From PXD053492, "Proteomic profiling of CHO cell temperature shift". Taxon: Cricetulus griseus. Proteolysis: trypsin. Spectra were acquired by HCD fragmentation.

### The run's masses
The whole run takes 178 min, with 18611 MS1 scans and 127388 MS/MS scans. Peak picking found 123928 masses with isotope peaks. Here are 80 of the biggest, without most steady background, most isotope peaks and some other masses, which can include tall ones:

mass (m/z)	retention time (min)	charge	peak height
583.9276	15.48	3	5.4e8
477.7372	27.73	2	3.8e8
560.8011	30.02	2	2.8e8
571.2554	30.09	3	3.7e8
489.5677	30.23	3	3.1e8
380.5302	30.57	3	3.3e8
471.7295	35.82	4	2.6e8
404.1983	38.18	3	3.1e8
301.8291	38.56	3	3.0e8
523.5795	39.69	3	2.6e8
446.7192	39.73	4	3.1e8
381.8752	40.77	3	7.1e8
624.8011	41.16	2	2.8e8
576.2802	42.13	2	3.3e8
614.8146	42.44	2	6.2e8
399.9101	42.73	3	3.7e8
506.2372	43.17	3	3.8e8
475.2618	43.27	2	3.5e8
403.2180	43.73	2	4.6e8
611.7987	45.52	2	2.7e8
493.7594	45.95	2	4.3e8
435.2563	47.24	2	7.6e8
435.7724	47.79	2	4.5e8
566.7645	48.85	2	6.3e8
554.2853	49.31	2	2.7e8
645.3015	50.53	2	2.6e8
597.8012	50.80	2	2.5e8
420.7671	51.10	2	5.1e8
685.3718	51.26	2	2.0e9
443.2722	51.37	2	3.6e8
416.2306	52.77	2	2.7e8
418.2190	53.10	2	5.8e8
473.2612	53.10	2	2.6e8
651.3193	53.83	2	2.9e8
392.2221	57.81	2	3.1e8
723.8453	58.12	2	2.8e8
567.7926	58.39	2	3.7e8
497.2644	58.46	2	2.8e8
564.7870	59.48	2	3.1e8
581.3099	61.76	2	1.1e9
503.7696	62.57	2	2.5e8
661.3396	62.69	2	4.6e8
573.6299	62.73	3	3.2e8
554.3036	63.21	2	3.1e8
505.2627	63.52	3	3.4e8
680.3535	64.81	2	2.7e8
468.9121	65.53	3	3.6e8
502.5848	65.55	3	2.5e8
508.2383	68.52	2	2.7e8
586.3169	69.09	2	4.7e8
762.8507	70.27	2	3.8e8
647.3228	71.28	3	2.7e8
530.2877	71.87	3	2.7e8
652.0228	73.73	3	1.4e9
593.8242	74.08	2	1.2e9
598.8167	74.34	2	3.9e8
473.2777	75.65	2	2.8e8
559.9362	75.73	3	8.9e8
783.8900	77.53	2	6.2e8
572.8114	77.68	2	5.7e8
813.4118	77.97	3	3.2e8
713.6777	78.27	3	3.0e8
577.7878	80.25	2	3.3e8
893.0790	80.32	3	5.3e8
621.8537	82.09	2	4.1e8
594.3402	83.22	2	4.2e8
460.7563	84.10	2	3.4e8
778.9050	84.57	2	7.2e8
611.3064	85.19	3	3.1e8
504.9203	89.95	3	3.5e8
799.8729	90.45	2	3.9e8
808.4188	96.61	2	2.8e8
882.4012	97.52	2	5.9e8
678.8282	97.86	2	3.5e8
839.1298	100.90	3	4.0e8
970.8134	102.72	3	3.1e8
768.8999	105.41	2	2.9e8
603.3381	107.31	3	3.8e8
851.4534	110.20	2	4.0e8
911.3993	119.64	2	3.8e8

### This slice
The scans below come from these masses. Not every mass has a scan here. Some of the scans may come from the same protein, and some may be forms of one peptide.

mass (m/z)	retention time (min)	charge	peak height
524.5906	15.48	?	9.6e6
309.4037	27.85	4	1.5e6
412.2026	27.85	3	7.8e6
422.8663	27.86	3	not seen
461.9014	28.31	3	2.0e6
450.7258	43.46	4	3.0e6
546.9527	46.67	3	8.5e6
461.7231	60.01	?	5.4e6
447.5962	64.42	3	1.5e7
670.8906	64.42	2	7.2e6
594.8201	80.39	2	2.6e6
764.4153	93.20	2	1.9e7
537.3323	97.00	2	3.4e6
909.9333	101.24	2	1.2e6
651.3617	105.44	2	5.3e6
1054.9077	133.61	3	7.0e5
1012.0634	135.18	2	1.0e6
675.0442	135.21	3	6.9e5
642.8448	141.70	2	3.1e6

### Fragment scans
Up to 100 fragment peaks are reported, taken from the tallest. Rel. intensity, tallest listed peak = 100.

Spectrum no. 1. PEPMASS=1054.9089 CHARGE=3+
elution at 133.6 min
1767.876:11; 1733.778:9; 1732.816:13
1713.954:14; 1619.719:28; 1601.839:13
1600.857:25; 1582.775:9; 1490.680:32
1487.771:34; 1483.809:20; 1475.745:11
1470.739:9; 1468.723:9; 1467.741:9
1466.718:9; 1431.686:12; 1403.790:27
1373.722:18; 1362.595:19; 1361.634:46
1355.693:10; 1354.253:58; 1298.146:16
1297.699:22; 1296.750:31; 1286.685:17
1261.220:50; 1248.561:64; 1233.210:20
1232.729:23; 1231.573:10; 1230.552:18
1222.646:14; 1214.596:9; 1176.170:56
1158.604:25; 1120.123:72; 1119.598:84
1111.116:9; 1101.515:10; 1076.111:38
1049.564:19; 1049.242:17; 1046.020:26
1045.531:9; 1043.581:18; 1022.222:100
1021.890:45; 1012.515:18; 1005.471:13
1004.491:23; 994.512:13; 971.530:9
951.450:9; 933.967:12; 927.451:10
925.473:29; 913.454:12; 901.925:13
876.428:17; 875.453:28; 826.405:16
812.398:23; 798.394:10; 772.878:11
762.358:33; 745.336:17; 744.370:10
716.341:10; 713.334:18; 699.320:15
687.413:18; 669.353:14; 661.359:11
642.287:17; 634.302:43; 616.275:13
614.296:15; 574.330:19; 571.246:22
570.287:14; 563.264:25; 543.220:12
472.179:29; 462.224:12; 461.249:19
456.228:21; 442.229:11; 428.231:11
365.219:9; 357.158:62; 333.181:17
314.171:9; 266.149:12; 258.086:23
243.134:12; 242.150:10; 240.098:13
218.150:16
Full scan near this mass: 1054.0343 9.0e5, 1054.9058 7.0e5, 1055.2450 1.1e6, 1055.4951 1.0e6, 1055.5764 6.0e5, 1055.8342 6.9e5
Assigned peaks: 461.249 is y4+ | 574.330 is y5+ +L | 687.413 is y6+ +L | 1043.581 is y9+ +QEV | 1158.604 is y10+ +D | 1286.685 is y11+ +K | 1373.722 is y12+ +S | 1487.771 is y13+ +N | 1600.857 is y14+ +L | 1713.954 is y15+ +L | 1076.111 is y19++ | 1176.170 is y21++ +IS | 1232.729 is y22++ +L | 1261.220 is y23++ +G | 1296.750 is y24++ +A | 1354.253 is y25++ +D | 1403.790 is y26++ +V | 1483.809 is y27++ +C(cam) | 1021.890 is y28+++ +P | 357.158 is b3+ +VPC(cam) | 456.228 is b4+ +V | 571.246 is b5+ +D | 642.287 is b6+ +A | 699.320 is b7+ +G | 812.398 is b8+ +L | 925.473 is b9+ +I | 1012.515 is b10+ +S | 1222.646 is b12+ +PL | 1470.739 is y13-NH3+ | 1111.116 is y20-NH3++ | 994.512 is b10-H2O+ | 428.231 is a4+ | 614.296 is a6+ | 1049.242 is precursor-NH3+++ | 242.150 is AGL internal | 543.220 is PC(cam)VDA internal | 1022.222 is y28+++ M+1
Suggested sequence: VPC(cam)VDAGLISPLVQLLNSKDQEVLLQTGR
Confidence in the match: 99%
Probable co-eluting peptide: ALEQQVEEM(ox)KTQLEELEDELQATEDAK [z=3] - 218.150 is y2+ | 314.171 is b3+ | 442.229 is b4+ | 563.264 is y5+ | 570.287 is b5+ | 634.302 is y6+ | 669.353 is b6+ | 762.358 is y7+ | 798.394 is b7+ | 875.453 is y8+ | 1004.491 is y9+ | 1248.561 is y11+ | 1361.634 is y12+ | 1431.686 is b12+ | 1490.680 is y13+ | 1619.719 is y14+ | 1732.816 is y15+

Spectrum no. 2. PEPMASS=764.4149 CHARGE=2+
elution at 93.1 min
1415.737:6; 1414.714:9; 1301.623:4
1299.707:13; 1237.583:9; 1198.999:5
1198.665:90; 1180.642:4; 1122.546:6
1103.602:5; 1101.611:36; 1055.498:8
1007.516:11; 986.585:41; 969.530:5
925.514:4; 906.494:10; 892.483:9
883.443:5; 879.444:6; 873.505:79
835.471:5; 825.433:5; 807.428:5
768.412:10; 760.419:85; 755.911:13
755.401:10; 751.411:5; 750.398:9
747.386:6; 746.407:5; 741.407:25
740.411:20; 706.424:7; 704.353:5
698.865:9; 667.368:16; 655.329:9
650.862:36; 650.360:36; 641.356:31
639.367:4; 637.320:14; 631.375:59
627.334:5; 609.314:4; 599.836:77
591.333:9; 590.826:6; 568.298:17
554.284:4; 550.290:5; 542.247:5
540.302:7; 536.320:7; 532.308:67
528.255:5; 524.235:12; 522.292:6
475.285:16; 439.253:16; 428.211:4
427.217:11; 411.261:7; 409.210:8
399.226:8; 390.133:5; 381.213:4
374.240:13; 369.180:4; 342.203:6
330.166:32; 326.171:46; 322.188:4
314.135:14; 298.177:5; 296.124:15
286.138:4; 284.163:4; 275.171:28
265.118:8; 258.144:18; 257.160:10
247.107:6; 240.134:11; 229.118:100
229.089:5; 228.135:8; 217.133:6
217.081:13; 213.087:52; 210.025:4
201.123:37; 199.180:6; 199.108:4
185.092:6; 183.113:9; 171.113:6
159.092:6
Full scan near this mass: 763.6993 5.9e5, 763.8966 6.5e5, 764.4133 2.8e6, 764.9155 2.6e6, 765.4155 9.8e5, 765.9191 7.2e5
Assigned peaks: 275.171 is y2+ +QK | 374.240 is y3+ +V | 475.285 is y4+ +T | 532.308 is y5+ +G | 631.375 is y6+ +V | 760.419 is y7+ +E | 873.505 is y8+ +L | 986.585 is y9+ +L | 1101.611 is y10+ +D | 1198.665 is y11+ +P | 599.836 is y11++ | 1299.707 is y12+ +T | 650.360 is y12++ | 229.118 is b2+ +LD | 330.166 is b3+ +T | 427.217 is b4+ +P | 542.247 is b5+ +D | 655.329 is b6+ +L | 768.412 is b7+ +L | 257.160 is y2-H2O+ | 258.144 is y2-NH3+ | 590.826 is y11-H2O++ | 641.356 is y12-H2O++ | 698.865 is y13-H2O++ | 409.210 is b4-H2O+ | 524.235 is b5-H2O+ | 637.320 is b6-H2O+ | 750.398 is b7-H2O+ | 879.444 is b8-H2O+ | 201.123 is a2+ | 399.226 is a4+ | 627.334 is a6+ | 171.113 is TP-CO internal | 185.092 is PD-CO internal | 199.108 is TP internal | 213.087 is PD internal | 217.081 is DT internal | 228.135 is VQ internal | 286.138 is EVG internal | 296.124 is DTP-H2O internal | 314.135 is DTP internal | 326.171 is PDL internal | 342.203 is DLL internal | 439.253 is PDLL internal | 568.298 is PDLLE internal | 667.368 is PDLLEV internal | 591.333 is y11-H2O++ M+1 | 650.862 is y12++ M+1
Suggested sequence: LDTPDLLEVGTVQK
Confidence in the match: 99%

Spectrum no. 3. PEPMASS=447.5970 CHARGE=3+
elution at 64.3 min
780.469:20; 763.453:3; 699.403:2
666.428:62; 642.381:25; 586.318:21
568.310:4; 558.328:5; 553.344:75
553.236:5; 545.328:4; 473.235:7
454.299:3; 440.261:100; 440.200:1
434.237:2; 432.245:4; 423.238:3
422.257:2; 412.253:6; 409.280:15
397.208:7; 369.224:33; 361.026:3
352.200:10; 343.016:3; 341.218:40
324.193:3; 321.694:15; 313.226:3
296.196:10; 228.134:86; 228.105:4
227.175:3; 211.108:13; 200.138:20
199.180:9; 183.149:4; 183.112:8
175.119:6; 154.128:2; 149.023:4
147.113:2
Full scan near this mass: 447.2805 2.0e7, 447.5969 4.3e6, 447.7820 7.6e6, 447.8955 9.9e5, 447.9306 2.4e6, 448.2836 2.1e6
Assigned peaks: 147.113 is y1+ +K | 432.245 is y4+ +GEV | 545.328 is y5+ +I | 642.381 is y6+ +P | 321.694 is y6++ | 473.235 is b5+ | 586.318 is b6+ +L | 699.403 is b7+ +L | 568.310 is b6-H2O+ | 558.328 is a6+
Suggested sequence: KTDGALLPIGEVK
Confidence in the match: 90%
Probable co-eluting peptide: INLIAPPR [z=2] - 175.119 is y1+ | 228.134 is b2+ | 341.218 is b3+ | 369.224 is y3+ | 440.261 is y4+ | 454.299 is b4+ | 553.344 is y5+ | 666.428 is y6+ | 780.469 is y7+

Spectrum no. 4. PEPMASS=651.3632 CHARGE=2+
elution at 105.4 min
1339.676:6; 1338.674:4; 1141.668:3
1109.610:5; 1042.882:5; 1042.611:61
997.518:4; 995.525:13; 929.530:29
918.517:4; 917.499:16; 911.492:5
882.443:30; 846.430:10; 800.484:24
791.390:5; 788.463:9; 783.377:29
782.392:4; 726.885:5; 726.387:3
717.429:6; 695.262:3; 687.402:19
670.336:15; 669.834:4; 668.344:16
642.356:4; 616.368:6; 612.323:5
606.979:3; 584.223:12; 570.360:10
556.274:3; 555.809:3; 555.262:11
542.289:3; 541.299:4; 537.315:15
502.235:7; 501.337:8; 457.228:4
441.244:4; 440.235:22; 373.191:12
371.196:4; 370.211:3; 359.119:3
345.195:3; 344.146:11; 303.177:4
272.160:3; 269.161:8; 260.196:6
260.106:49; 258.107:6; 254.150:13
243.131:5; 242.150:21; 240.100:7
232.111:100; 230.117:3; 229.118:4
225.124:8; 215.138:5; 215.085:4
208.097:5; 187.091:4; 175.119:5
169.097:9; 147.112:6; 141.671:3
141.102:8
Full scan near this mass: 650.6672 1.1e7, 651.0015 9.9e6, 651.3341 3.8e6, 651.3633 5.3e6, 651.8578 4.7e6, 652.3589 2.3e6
Assigned peaks: 147.112 is y1+ +K | 260.196 is y2+ +L | 501.337 is y4+ +QI | 616.368 is y5+ +D | 687.402 is y6+ +A | 800.484 is y7+ +L | 929.530 is y8+ +E | 1042.611 is y9+ +L | 1141.668 is y10+ +V | 260.106 is b2+ +C(cam)V | 373.191 is b3+ +L | 502.235 is b4+ +E | 668.344 is b6-H2O+ | 783.377 is b7-H2O+ | 232.111 is a2+ | 345.195 is a3+ | 642.356 is precursor-H2O++ | 215.138 is LE-CO internal | 225.124 is LE-H2O internal | 243.131 is LE internal
Suggested sequence: C(cam)VLELADQILK
Confidence in the match: 90%
Probable co-eluting peptide: LQQELDDLLVDLDHQR [z=3] - 175.119 is y1+ | 242.150 is b2+ | 303.177 is y2+ | 440.235 is y3+ | 555.262 is y4+ | 882.443 is y7+ | 995.525 is y8+

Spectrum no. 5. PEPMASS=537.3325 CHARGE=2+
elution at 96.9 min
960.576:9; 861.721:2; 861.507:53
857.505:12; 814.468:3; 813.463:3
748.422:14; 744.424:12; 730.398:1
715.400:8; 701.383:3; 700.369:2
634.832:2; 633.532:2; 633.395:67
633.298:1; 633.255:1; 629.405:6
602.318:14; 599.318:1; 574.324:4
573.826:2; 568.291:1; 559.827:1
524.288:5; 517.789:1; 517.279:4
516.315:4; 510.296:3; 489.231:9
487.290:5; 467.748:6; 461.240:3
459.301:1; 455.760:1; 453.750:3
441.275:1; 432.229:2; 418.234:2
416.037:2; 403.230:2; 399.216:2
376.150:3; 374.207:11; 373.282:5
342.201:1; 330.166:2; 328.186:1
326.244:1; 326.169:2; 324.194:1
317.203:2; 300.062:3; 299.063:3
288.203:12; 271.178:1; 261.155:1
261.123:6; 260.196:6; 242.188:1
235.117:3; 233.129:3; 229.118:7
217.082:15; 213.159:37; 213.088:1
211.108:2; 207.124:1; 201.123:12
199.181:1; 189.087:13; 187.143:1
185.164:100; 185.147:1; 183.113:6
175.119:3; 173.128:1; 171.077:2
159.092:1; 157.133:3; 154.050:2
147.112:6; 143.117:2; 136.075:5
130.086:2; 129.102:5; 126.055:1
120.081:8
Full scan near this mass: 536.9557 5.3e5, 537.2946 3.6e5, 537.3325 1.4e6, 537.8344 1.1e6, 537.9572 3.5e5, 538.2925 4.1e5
Assigned peaks: 147.112 is y1+ +K | 260.196 is y2+ +L | 373.282 is y3+ +L | 633.395 is y5+ +PY | 317.203 is y5++ | 748.422 is y6+ +D | 861.507 is y7+ +L | 960.576 is y8+ +V | 213.159 is b2+ +LV | 326.244 is b3+ +L | 441.275 is b4+ +D | 701.383 is b6+ +PY | 814.468 is b7+ +L | 129.102 is y1-H2O+ | 130.086 is y1-NH3+ | 242.188 is y2-H2O+ | 185.164 is a2+ | 201.123 is LD-CO internal | 213.088 is DP internal | 229.118 is LD internal | 233.129 is PY-CO internal | 261.123 is PY internal | 326.169 is LDP internal | 328.186 is VLD internal | 374.207 is PYL internal | 376.150 is DPY internal | 487.290 is PYLL internal | 489.231 is LDPY internal | 136.075 is immonium Y
Suggested sequence: LVLDPYLLK
Confidence in the match: 99%
Probable co-eluting peptide: SELDLLDIR [z=2] - 175.119 is y1+ | 217.082 is b2+ | 288.203 is y2+ | 330.166 is b3+ | 403.230 is y3+ | 516.315 is y4+ | 744.424 is y6+ | 857.505 is y7+

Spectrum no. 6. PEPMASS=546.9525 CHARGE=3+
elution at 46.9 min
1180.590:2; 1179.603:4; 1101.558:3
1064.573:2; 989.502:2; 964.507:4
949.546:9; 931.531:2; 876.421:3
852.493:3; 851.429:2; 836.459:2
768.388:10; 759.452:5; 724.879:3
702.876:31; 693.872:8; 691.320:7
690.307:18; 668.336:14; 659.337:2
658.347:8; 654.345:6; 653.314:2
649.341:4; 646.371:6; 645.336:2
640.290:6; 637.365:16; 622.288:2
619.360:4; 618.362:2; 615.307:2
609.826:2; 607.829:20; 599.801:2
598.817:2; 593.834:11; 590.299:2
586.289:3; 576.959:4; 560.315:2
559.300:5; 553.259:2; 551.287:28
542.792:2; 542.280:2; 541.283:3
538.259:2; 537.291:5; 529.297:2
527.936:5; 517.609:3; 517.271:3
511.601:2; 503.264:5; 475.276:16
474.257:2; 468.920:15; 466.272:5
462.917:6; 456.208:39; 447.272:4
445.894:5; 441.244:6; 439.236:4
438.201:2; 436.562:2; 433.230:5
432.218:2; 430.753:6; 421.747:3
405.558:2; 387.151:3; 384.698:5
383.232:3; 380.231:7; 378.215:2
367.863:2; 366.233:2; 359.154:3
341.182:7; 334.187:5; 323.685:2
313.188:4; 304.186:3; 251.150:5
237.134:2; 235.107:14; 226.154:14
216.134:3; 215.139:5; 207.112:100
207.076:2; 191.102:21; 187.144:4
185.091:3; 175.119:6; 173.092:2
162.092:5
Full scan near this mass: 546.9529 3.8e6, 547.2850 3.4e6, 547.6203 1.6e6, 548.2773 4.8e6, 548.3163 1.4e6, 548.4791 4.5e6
Assigned peaks: 191.102 is y2+ +TA | 304.186 is y3+ +L | 441.244 is y4+ +H | 637.365 is y6+ +PV | 383.232 is y7++ +K | 852.493 is y8+ +S | 949.546 is y9+ +P | 475.276 is y9++ | 1064.573 is y10+ +D | 1179.603 is y11+ +D | 590.299 is y11++ | 654.345 is y12++ +K | 702.876 is y13++ +P | 468.920 is y13+++ | 235.107 is b2+ +SF | 690.307 is b6+ | 599.801 is b11++ | 668.336 is b12++ +H | 724.879 is b13++ +L | 173.092 is y2-H2O+ | 619.360 is y6-H2O+ | 931.531 is y9-H2O+ | 466.272 is y9-H2O++ | 693.872 is y13-H2O++ | 1180.590 is b11-H2O+ | 659.337 is b12-H2O++ | 207.112 is a2+ | 541.283 is precursor-NH3+++ | 185.091 is PS internal | 187.144 is LT-CO internal | 215.139 is LT internal | 216.134 is SK internal | 226.154 is PK internal | 237.134 is VH internal | 251.150 is HL internal | 313.188 is PSK internal | 334.187 is PVH internal | 341.182 is PKD internal | 359.154 is KDD internal | 447.272 is PVHL internal | 456.208 is PKDD internal | 553.259 is PKDDP internal | 640.290 is PKDDPS internal
Suggested sequence: SFPKDDPSKPVHLTA
Confidence in the match: 99%

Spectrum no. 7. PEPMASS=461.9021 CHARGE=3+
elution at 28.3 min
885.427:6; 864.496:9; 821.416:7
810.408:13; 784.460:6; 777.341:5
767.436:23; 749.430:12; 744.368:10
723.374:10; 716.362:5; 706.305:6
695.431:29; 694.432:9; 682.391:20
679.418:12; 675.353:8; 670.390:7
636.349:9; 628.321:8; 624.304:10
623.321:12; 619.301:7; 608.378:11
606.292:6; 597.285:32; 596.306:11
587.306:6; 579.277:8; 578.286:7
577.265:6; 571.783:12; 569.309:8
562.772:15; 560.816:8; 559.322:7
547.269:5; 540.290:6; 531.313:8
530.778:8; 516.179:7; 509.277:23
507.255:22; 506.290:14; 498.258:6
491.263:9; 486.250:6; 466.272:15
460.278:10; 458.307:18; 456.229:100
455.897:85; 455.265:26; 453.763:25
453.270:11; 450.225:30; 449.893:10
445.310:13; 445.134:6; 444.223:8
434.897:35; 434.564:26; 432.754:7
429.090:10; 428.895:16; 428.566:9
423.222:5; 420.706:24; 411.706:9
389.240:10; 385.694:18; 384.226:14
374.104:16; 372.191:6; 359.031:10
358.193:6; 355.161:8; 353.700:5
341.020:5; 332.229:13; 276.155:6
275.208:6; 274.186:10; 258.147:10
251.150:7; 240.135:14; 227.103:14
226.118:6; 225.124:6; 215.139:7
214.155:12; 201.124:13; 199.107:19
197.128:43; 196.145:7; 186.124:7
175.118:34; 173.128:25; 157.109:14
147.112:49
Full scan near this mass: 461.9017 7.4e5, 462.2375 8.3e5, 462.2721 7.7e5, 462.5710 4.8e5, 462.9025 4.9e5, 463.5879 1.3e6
Assigned peaks: 147.112 is y1+ +K | 275.208 is y2+ +K | 509.277 is y4+ +SM(ox) | 623.321 is y5+ +N | 385.694 is y6++ +F | 885.427 is y7+ +D | 507.255 is y8++ +K | 571.783 is y9++ +E | 628.321 is y10++ +L | 619.301 is b10++ | 491.263 is y4-H2O+ | 559.322 is y5-CH4SO+ | 606.292 is y5-NH3+ | 353.700 is y6-CH4SO++ | 821.416 is y7-CH4SO+ | 498.258 is y8-H2O++ | 562.772 is y9-H2O++ | 225.124 is b2-NH3+ | 596.306 is b5-H2O+ | 597.285 is b5-NH3+ | 744.368 is b6-NH3+ | 372.191 is b6-H2O++ | 214.155 is a2+ | 455.897 is precursor-H2O+++ | 456.229 is precursor-NH3+++
Suggested sequence: QLEKDFNSM(ox)KK
Confidence in the match: 99%
Probable co-eluting peptide: M(ox)KETAEAYLGKK [z=3] - 332.229 is y3+ | 577.265 is b5+ | 608.378 is y5+ | 679.418 is y6+ | 706.305 is b6+ | 777.341 is b7+

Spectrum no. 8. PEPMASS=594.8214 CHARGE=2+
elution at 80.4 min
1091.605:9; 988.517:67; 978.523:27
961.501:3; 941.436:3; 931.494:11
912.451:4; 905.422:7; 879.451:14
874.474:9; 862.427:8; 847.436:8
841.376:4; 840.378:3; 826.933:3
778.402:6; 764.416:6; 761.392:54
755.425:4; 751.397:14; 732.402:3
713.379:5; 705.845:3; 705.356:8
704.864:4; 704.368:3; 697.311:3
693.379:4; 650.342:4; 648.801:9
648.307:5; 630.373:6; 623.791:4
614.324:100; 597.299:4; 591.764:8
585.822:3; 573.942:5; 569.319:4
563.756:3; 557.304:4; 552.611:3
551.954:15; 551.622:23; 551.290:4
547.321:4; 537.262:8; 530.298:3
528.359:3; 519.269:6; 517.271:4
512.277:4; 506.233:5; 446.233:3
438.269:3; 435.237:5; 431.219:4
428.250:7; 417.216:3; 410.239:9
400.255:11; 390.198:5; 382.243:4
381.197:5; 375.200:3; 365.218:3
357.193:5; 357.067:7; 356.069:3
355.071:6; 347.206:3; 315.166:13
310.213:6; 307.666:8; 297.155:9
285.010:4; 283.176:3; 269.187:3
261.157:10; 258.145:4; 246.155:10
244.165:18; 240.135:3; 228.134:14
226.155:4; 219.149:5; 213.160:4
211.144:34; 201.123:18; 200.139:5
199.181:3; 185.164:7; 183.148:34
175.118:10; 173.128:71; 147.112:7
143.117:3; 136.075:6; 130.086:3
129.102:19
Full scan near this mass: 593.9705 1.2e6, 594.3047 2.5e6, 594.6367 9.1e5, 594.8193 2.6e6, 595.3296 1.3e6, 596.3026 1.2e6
Assigned peaks: 175.118 is y1+ +R | 246.155 is y2+ +A | 375.200 is y3+ +E | 446.233 is y4+ +A | 517.271 is y5+ +A | 614.324 is y6+ +P | 307.666 is y6++ | 761.392 is y7+ +F | 381.197 is y7++ | 874.474 is y8+ +L | 931.494 is y9+ +G | 988.517 is y10+ +G | 201.123 is b2+ +SL | 258.145 is b3+ +G | 315.166 is b4+ +G | 428.250 is b5+ +L | 597.299 is y6-NH3+ | 240.135 is b3-H2O+ | 297.155 is b4-H2O+ | 410.239 is b5-H2O+ | 557.304 is b6-H2O+ | 173.128 is a2+ | 400.255 is a5+ | 228.134 is LGG internal | 261.157 is LF internal
Suggested sequence: SLGGLFPAAEAR
Confidence in the match: 99%

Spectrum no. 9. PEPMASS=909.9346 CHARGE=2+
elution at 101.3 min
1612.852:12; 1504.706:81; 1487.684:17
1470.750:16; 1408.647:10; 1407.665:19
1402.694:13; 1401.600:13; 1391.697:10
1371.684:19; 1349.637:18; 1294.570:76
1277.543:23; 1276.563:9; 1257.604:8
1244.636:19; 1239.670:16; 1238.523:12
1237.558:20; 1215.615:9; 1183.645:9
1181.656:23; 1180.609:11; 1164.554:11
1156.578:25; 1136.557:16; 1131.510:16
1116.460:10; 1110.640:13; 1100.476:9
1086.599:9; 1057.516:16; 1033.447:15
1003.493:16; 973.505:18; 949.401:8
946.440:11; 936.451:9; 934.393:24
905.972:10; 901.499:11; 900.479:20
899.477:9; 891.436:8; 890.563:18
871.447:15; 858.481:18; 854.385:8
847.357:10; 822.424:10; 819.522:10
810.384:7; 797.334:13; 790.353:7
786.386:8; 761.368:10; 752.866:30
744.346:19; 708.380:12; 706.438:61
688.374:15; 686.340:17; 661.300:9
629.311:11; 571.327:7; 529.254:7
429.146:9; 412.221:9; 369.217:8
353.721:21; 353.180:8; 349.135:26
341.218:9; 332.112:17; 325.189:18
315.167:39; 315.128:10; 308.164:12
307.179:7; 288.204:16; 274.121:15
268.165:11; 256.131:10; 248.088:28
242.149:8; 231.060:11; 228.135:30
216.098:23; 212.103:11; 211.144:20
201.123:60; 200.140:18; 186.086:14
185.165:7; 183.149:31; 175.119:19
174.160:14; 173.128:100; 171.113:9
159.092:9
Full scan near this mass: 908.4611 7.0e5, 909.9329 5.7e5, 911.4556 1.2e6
Assigned peaks: 248.088 is y2+ +ND | 349.135 is y3+ +T | 797.334 is y7+ | 934.393 is y8+ +H | 1033.447 is y9+ +V | 1237.558 is y11+ +GF | 1294.570 is y12+ +G | 1407.665 is y13+ +L | 1504.706 is y14+ +P | 752.866 is y14++ | 201.123 is b2+ +SI | 315.167 is b3+ +N | 412.221 is b4+ +P | 1371.684 is b13+ | 686.340 is b13++ | 1470.750 is b14+ +V | 786.386 is b15++ +T | 231.060 is y2-NH3+ | 332.112 is y3-NH3+ | 1276.563 is y12-H2O+ | 1277.543 is y12-NH3+ | 1487.684 is y14-NH3+ | 744.346 is y14-NH3++ | 173.128 is a2+ | 171.113 is LG internal | 183.149 is PL-CO internal | 200.140 is IN-CO internal | 211.144 is PL internal | 212.103 is NP internal | 216.098 is TN internal | 228.135 is IN internal | 268.165 is PLG internal | 325.189 is INP internal | 571.327 is PLGGFV internal
Suggested sequence: SINPLGGFVHYGEVTND
Confidence in the match: 99%

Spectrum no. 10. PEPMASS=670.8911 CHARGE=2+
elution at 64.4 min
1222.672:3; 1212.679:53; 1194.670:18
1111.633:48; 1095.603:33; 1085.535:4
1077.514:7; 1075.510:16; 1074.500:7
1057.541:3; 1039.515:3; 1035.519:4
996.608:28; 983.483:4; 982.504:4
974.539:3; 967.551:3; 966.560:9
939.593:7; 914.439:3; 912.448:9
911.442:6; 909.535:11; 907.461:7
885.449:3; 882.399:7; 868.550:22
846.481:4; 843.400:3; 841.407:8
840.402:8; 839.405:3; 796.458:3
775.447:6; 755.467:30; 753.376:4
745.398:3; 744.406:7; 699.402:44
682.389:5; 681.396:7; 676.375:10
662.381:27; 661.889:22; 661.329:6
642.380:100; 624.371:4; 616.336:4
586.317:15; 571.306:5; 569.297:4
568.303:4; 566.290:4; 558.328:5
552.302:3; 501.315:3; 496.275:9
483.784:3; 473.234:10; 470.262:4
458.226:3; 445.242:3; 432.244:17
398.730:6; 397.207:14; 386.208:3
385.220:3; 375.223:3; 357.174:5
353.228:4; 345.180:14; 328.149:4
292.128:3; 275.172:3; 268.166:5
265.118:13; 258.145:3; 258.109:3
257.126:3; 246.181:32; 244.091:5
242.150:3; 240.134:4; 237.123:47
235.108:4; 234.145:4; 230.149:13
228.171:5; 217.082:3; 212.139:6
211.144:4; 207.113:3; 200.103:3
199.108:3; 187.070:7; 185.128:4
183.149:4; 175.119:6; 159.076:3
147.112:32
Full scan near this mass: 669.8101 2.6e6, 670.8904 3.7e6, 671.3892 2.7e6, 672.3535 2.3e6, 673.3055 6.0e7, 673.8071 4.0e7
The same neutral mass as scan 3, at another charge and at about the same time. The peaks in common include that scan's b5+, b6+, b7+, y1+, y4+ and y6+.
Assigned peaks: 147.112 is y1+ +K | 246.181 is y2+ +V | 375.223 is y3+ +E | 432.244 is y4+ +G | 642.380 is y6+ +PI | 755.467 is y7+ +L | 868.550 is y8+ +L | 939.593 is y9+ +A | 996.608 is y10+ +G | 1111.633 is y11+ +D | 1212.679 is y12+ +T | 230.149 is b2+ +KT | 345.180 is b3+ +D | 473.234 is b5+ +GA | 586.317 is b6+ +L | 699.402 is b7+ +L | 796.458 is b8+ +P | 398.730 is b8++ | 909.535 is b9+ +I | 966.560 is b10+ +G | 483.784 is b10++ | 1095.603 is b11+ +E | 1194.670 is b12+ +V | 228.171 is y2-H2O+ | 624.371 is y6-H2O+ | 212.139 is b2-H2O+ | 328.149 is b3-NH3+ | 568.303 is b6-H2O+ | 569.297 is b6-NH3+ | 681.396 is b7-H2O+ | 445.242 is a5+ | 661.889 is precursor-H2O++ | 662.381 is precursor-NH3++ | 159.076 is GE-CO internal | 183.149 is LP-CO internal | 185.128 is AL internal | 187.070 is GE internal | 211.144 is LP internal | 217.082 is TD internal | 242.150 is GAL internal | 244.091 is DGA internal | 268.166 is PIG internal | 357.174 is DGAL internal | 397.207 is PIGE internal | 496.275 is PIGEV internal
Suggested sequence: KTDGALLPIGEVK
Confidence in the match: 99%

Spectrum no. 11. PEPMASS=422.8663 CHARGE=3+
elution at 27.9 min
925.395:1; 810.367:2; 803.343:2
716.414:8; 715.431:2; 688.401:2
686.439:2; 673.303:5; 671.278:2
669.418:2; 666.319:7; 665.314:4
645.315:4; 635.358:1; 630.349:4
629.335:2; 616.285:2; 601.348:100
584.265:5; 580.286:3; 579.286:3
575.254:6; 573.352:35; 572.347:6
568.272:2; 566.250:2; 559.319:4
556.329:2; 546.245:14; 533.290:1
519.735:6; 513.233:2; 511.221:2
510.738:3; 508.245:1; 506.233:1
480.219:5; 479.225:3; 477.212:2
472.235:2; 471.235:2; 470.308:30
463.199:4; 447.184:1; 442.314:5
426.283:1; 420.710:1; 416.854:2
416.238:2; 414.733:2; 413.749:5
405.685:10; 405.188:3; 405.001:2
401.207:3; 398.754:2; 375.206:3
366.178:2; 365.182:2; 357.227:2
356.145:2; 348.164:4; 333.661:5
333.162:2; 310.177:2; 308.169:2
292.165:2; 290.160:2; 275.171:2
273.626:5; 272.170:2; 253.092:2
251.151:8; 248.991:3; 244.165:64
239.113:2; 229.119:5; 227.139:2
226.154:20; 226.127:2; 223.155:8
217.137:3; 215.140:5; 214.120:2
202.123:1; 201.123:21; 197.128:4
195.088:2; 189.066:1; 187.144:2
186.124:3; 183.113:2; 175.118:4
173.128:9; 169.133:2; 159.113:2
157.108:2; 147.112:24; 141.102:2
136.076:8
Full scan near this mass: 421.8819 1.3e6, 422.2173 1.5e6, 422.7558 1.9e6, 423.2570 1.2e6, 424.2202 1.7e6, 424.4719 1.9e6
Assigned peaks: 147.112 is y1+ +K | 365.182 is y2+ +W(diox) | 479.225 is y3+ +N | 616.285 is y4+ +H | 673.303 is y5+ +G | 810.367 is y6+ +H | 405.685 is y6++ | 925.395 is y7+ +D | 463.199 is y7++ | 519.735 is y8++ +L | 584.265 is y9++ +E | 229.119 is b2+ +VE | 510.738 is y8-H2O++ | 511.221 is y8-NH3++ | 575.254 is y9-H2O++ | 201.123 is a2+
Suggested sequence: VELDHGHNW(diox)K
Confidence in the match: 90%

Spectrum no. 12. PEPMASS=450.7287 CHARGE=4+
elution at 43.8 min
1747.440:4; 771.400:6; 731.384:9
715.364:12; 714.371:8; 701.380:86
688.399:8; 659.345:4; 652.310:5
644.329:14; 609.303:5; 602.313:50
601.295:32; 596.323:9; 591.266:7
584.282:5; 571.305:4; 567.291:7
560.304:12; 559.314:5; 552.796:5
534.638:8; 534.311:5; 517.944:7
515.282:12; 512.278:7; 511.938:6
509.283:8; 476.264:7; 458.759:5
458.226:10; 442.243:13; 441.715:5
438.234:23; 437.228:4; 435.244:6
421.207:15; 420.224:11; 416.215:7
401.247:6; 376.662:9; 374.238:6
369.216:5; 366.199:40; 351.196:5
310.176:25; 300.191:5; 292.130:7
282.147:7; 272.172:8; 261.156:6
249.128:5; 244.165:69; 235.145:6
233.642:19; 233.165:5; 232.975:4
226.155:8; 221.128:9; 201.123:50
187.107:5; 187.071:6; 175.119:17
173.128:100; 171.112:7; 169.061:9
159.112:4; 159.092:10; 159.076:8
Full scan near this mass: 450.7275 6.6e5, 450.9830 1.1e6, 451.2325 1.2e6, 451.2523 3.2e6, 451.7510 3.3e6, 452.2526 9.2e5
Assigned peaks: 261.156 is y2+ +NK | 374.238 is y3+ +I | 560.304 is y5+ +AD | 688.399 is y6+ +K | 401.247 is y7++ +I | 458.759 is y8++ +D | 509.283 is y9++ +T | 552.796 is y10++ +S | 596.323 is y11++ +S | 171.112 is b2+ +GI | 609.303 is b6+ | 476.264 is b5-H2O+
Suggested sequence: GIHSVDSSTDIKADINK
Confidence in the match: 90%

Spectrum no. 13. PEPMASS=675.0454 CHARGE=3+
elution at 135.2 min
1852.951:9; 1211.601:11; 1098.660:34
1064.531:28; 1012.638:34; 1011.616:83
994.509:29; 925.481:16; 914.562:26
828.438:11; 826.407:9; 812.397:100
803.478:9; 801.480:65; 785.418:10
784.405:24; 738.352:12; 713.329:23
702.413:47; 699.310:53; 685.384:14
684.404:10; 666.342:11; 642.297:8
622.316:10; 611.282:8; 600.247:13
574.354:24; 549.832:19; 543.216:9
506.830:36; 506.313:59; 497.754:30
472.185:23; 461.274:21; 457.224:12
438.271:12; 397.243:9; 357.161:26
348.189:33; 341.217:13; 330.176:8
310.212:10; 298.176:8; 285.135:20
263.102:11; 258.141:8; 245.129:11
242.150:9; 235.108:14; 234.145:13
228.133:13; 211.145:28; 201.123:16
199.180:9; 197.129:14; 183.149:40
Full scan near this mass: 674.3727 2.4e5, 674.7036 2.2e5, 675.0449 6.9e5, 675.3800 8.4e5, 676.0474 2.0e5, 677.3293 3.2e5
Against scan 1, the neutral mass is about 1139.59 Da lighter. Shared peaks include that scan's b3+, b6+, b7+, b8+ and b9+. Shifted by that mass, divided by the ion's charge: scan 1's y13+ to 348.189 (y3+ here), y14+ to 461.274 (y4+ here), y15+ to 574.354 (y5+ here), y19++ to 506.313 (y9++ here).
Assigned peaks: 234.145 is y2+ +SK | 348.189 is y3+ +N | 461.274 is y4+ +L | 574.354 is y5+ +L | 702.413 is y6+ +Q | 801.480 is y7+ +V | 914.562 is y8+ +L | 1011.616 is y9+ +P | 506.313 is y9++ | 1098.660 is y10+ +S | 549.832 is y10++ | 197.129 is b2+ +VP | 357.161 is b3+ +C(cam) | 642.297 is b6+ +VDA | 699.310 is b7+ +G | 812.397 is b8+ +L | 925.481 is b9+ +I | 330.176 is y3-H2O+ | 684.404 is y6-H2O+ | 685.384 is y6-NH3+ | 994.509 is b10-H2O+ | 784.405 is a8+ | 183.149 is PL-CO internal | 201.123 is IS internal | 211.145 is PL internal | 228.133 is VQ internal | 242.150 is QL internal | 298.176 is ISP internal | 310.212 is PLV internal | 341.217 is LVQ internal | 397.243 is SPLV internal | 438.271 is PLVQ internal | 472.185 is PC(cam)VD internal | 600.247 is PC(cam)VDAG internal
Suggested sequence: VPC(cam)VDAGLISPLVQLLNSK
Confidence in the match: 99%

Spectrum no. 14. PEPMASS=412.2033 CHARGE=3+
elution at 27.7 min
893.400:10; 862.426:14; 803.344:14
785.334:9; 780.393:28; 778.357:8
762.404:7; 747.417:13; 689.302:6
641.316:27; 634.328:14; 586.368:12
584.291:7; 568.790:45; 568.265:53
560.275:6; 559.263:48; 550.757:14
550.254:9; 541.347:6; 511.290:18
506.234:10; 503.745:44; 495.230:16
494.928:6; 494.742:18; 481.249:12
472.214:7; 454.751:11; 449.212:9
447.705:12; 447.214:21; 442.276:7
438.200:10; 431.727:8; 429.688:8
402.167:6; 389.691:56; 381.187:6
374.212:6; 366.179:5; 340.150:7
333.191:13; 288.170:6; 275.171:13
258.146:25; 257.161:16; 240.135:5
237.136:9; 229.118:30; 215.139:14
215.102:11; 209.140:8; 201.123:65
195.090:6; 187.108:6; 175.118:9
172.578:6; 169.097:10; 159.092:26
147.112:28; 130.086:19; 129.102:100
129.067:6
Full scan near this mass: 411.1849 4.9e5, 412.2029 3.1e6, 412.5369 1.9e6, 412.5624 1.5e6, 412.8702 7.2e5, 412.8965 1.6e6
Against scan 11, the neutral mass is about 31.99 Da lighter. Recurring here: that scan's b2+ and y1+. Shifted by that mass, divided by the ion's charge: scan 11's y2+ to 333.191, y4+ to 584.291, y5+ to 641.316, y6++ to 389.691, y7+ to 893.400.
Assigned peaks: 147.112 is y1+ +K | 333.191 is y2+ +W | 584.291 is y4+ +HN | 641.316 is y5+ +G | 389.691 is y6++ +H | 893.400 is y7+ +D | 503.745 is y8++ +L | 568.265 is y9++ +E | 229.118 is b2+ +VE | 129.102 is y1-H2O+ | 130.086 is y1-NH3+ | 438.200 is y7-H2O++ | 494.742 is y8-H2O++ | 495.230 is y8-NH3++ | 559.263 is y9-H2O++ | 201.123 is a2+ | 366.179 is LDH internal | 159.092 is immonium W
Suggested sequence: VELDHGHNWK
Confidence in the match: 99%

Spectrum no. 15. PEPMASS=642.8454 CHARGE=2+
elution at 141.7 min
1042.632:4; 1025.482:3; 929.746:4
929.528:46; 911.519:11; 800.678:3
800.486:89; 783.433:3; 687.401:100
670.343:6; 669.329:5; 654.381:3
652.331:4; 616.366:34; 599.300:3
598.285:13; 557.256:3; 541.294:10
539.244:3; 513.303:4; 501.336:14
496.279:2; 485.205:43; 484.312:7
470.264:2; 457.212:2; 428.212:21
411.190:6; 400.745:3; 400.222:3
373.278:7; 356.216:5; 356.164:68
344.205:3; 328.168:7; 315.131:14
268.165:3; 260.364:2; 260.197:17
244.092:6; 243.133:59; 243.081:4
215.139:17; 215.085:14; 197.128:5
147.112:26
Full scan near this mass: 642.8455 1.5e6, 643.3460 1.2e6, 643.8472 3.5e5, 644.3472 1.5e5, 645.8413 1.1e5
Compared with scan 4, this peptide measures about 17.04 Da lighter. The peaks in common include that scan's y1+, y2+, y4+, y5+, y6+, y7+ and y8+. Moved by the same mass: scan 4's b3+ to 356.164, b4+ to 485.205.
Assigned peaks: 147.112 is y1+ +K | 260.197 is y2+ +L | 373.278 is y3+ +I | 501.336 is y4+ +Q | 616.366 is y5+ +D | 687.401 is y6+ +A | 344.205 is y6++ | 800.486 is y7+ +L | 400.745 is y7++ | 929.528 is y8+ +E | 243.081 is b2+ +C(pyrocam)V | 356.164 is b3+ +L | 485.205 is b4+ +E | 598.285 is b5+ +L | 669.329 is b6+ +A | 484.312 is y4-NH3+ | 911.519 is y8-H2O+ | 513.303 is y9-NH3++ | 215.085 is a2+ | 328.168 is a3+ | 457.212 is a4+ | 215.139 is LE-CO internal | 243.133 is LE internal | 244.092 is DQ internal | 315.131 is ADQ internal | 356.216 is LEL internal | 428.212 is LADQ internal
Suggested sequence: C(pyrocam)VLELADQILK
Confidence in the match: 75%
Alternative assignments: another sequence or form [25%]

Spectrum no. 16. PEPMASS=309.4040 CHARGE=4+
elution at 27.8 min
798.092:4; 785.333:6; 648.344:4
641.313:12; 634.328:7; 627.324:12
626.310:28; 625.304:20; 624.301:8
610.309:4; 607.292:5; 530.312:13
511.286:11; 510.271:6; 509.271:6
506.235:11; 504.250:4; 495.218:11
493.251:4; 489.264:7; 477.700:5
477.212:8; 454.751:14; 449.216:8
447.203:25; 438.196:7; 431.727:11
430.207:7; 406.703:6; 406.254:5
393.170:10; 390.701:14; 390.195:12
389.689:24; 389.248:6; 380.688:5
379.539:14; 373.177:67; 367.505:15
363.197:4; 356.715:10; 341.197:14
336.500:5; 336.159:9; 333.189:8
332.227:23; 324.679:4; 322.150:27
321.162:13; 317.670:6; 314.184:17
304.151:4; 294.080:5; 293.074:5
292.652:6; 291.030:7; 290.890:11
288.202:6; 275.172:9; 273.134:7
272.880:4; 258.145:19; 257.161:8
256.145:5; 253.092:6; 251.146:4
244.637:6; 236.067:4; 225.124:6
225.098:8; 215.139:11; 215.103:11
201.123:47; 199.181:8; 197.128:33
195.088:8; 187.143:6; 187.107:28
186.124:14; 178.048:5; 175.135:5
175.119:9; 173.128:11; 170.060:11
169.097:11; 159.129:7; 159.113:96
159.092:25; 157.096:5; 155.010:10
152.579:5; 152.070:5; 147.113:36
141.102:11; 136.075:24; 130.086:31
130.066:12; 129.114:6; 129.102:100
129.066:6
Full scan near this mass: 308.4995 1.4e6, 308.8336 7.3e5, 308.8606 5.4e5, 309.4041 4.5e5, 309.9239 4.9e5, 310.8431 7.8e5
The same neutral mass as scan 14, at another charge and at about the same time. Shared peaks include scan 14's y1+, y2+, y5+ and y6++.
Assigned peaks: 147.113 is y1+ +K | 333.189 is y2+ +W | 292.652 is y4++ +HN | 641.313 is y5+ +G | 321.162 is y5++ | 389.689 is y6++ +H | 447.203 is y7++ +D | 129.102 is y1-H2O+ | 130.086 is y1-NH3+ | 430.207 is y3-NH3+ | 438.196 is y7-H2O++ | 201.123 is a2+ | 159.092 is immonium W
Suggested sequence: VELDHGHNWK
Confidence in the match: 99%

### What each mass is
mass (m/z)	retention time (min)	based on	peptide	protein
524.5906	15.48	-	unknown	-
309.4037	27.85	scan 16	VELDHGHNWK	ICAM1
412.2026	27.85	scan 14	VELDHGHNWK	ICAM1
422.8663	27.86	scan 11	VELDHGHNW(diox)K	ICAM1
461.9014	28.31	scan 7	QLEKDFNSM(ox)KK	Rpl3
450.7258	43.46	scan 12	GIHSVDSSTDIKADINK	LAMP1
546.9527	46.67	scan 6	SFPKDDPSKPVHLTA	Rpl3
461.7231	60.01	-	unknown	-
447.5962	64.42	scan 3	KTDGALLPIGEVK	ICAM1
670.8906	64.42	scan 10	KTDGALLPIGEVK	ICAM1
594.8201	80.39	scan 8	SLGGLFPAAEAR	ICAM1
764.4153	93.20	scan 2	LDTPDLLEVGTVQK	ICAM1
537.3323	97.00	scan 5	LVLDPYLLK	Mrps17
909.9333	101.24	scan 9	SINPLGGFVHYGEVTND	Rpl3
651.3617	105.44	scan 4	C(cam)VLELADQILK	ICAM1
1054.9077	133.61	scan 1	VPC(cam)VDAGLISPLVQLLNSKDQEVLLQTGR	Rap1gds1
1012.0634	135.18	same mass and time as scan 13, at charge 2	VPC(cam)VDAGLISPLVQLLNSK	Rap1gds1
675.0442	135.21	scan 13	VPC(cam)VDAGLISPLVQLLNSK	Rap1gds1
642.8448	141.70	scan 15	C(pyrocam)VLELADQILK (uncertain)	ICAM1, if the peptide is right

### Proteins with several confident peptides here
- Scans 1 and 13: 2 peptides of Rap1 GTPase-GDP dissociation stimulator 1 (Rap1gds1, A0A8C2MET5). These scans cover residues 83-111 of its 607 residues.
- Scans 2, 3, 4, 8, 10, 11, 14 and 16: 5 peptides of Intercellular adhesion molecule 1 (ICAM1, Q9ERF7). These scans cover residues 67-76, 223-236, 240-251, 290-300 and 430-442 of its 527 residues. Scan 15 may belong here too.
- Scans 6, 7 and 9: 3 peptides of Large ribosomal subunit protein uL3 (Rpl3, A0A8C2MUL9). These scans cover residues 32-46, 146-156 and 314-330 of its 404 residues.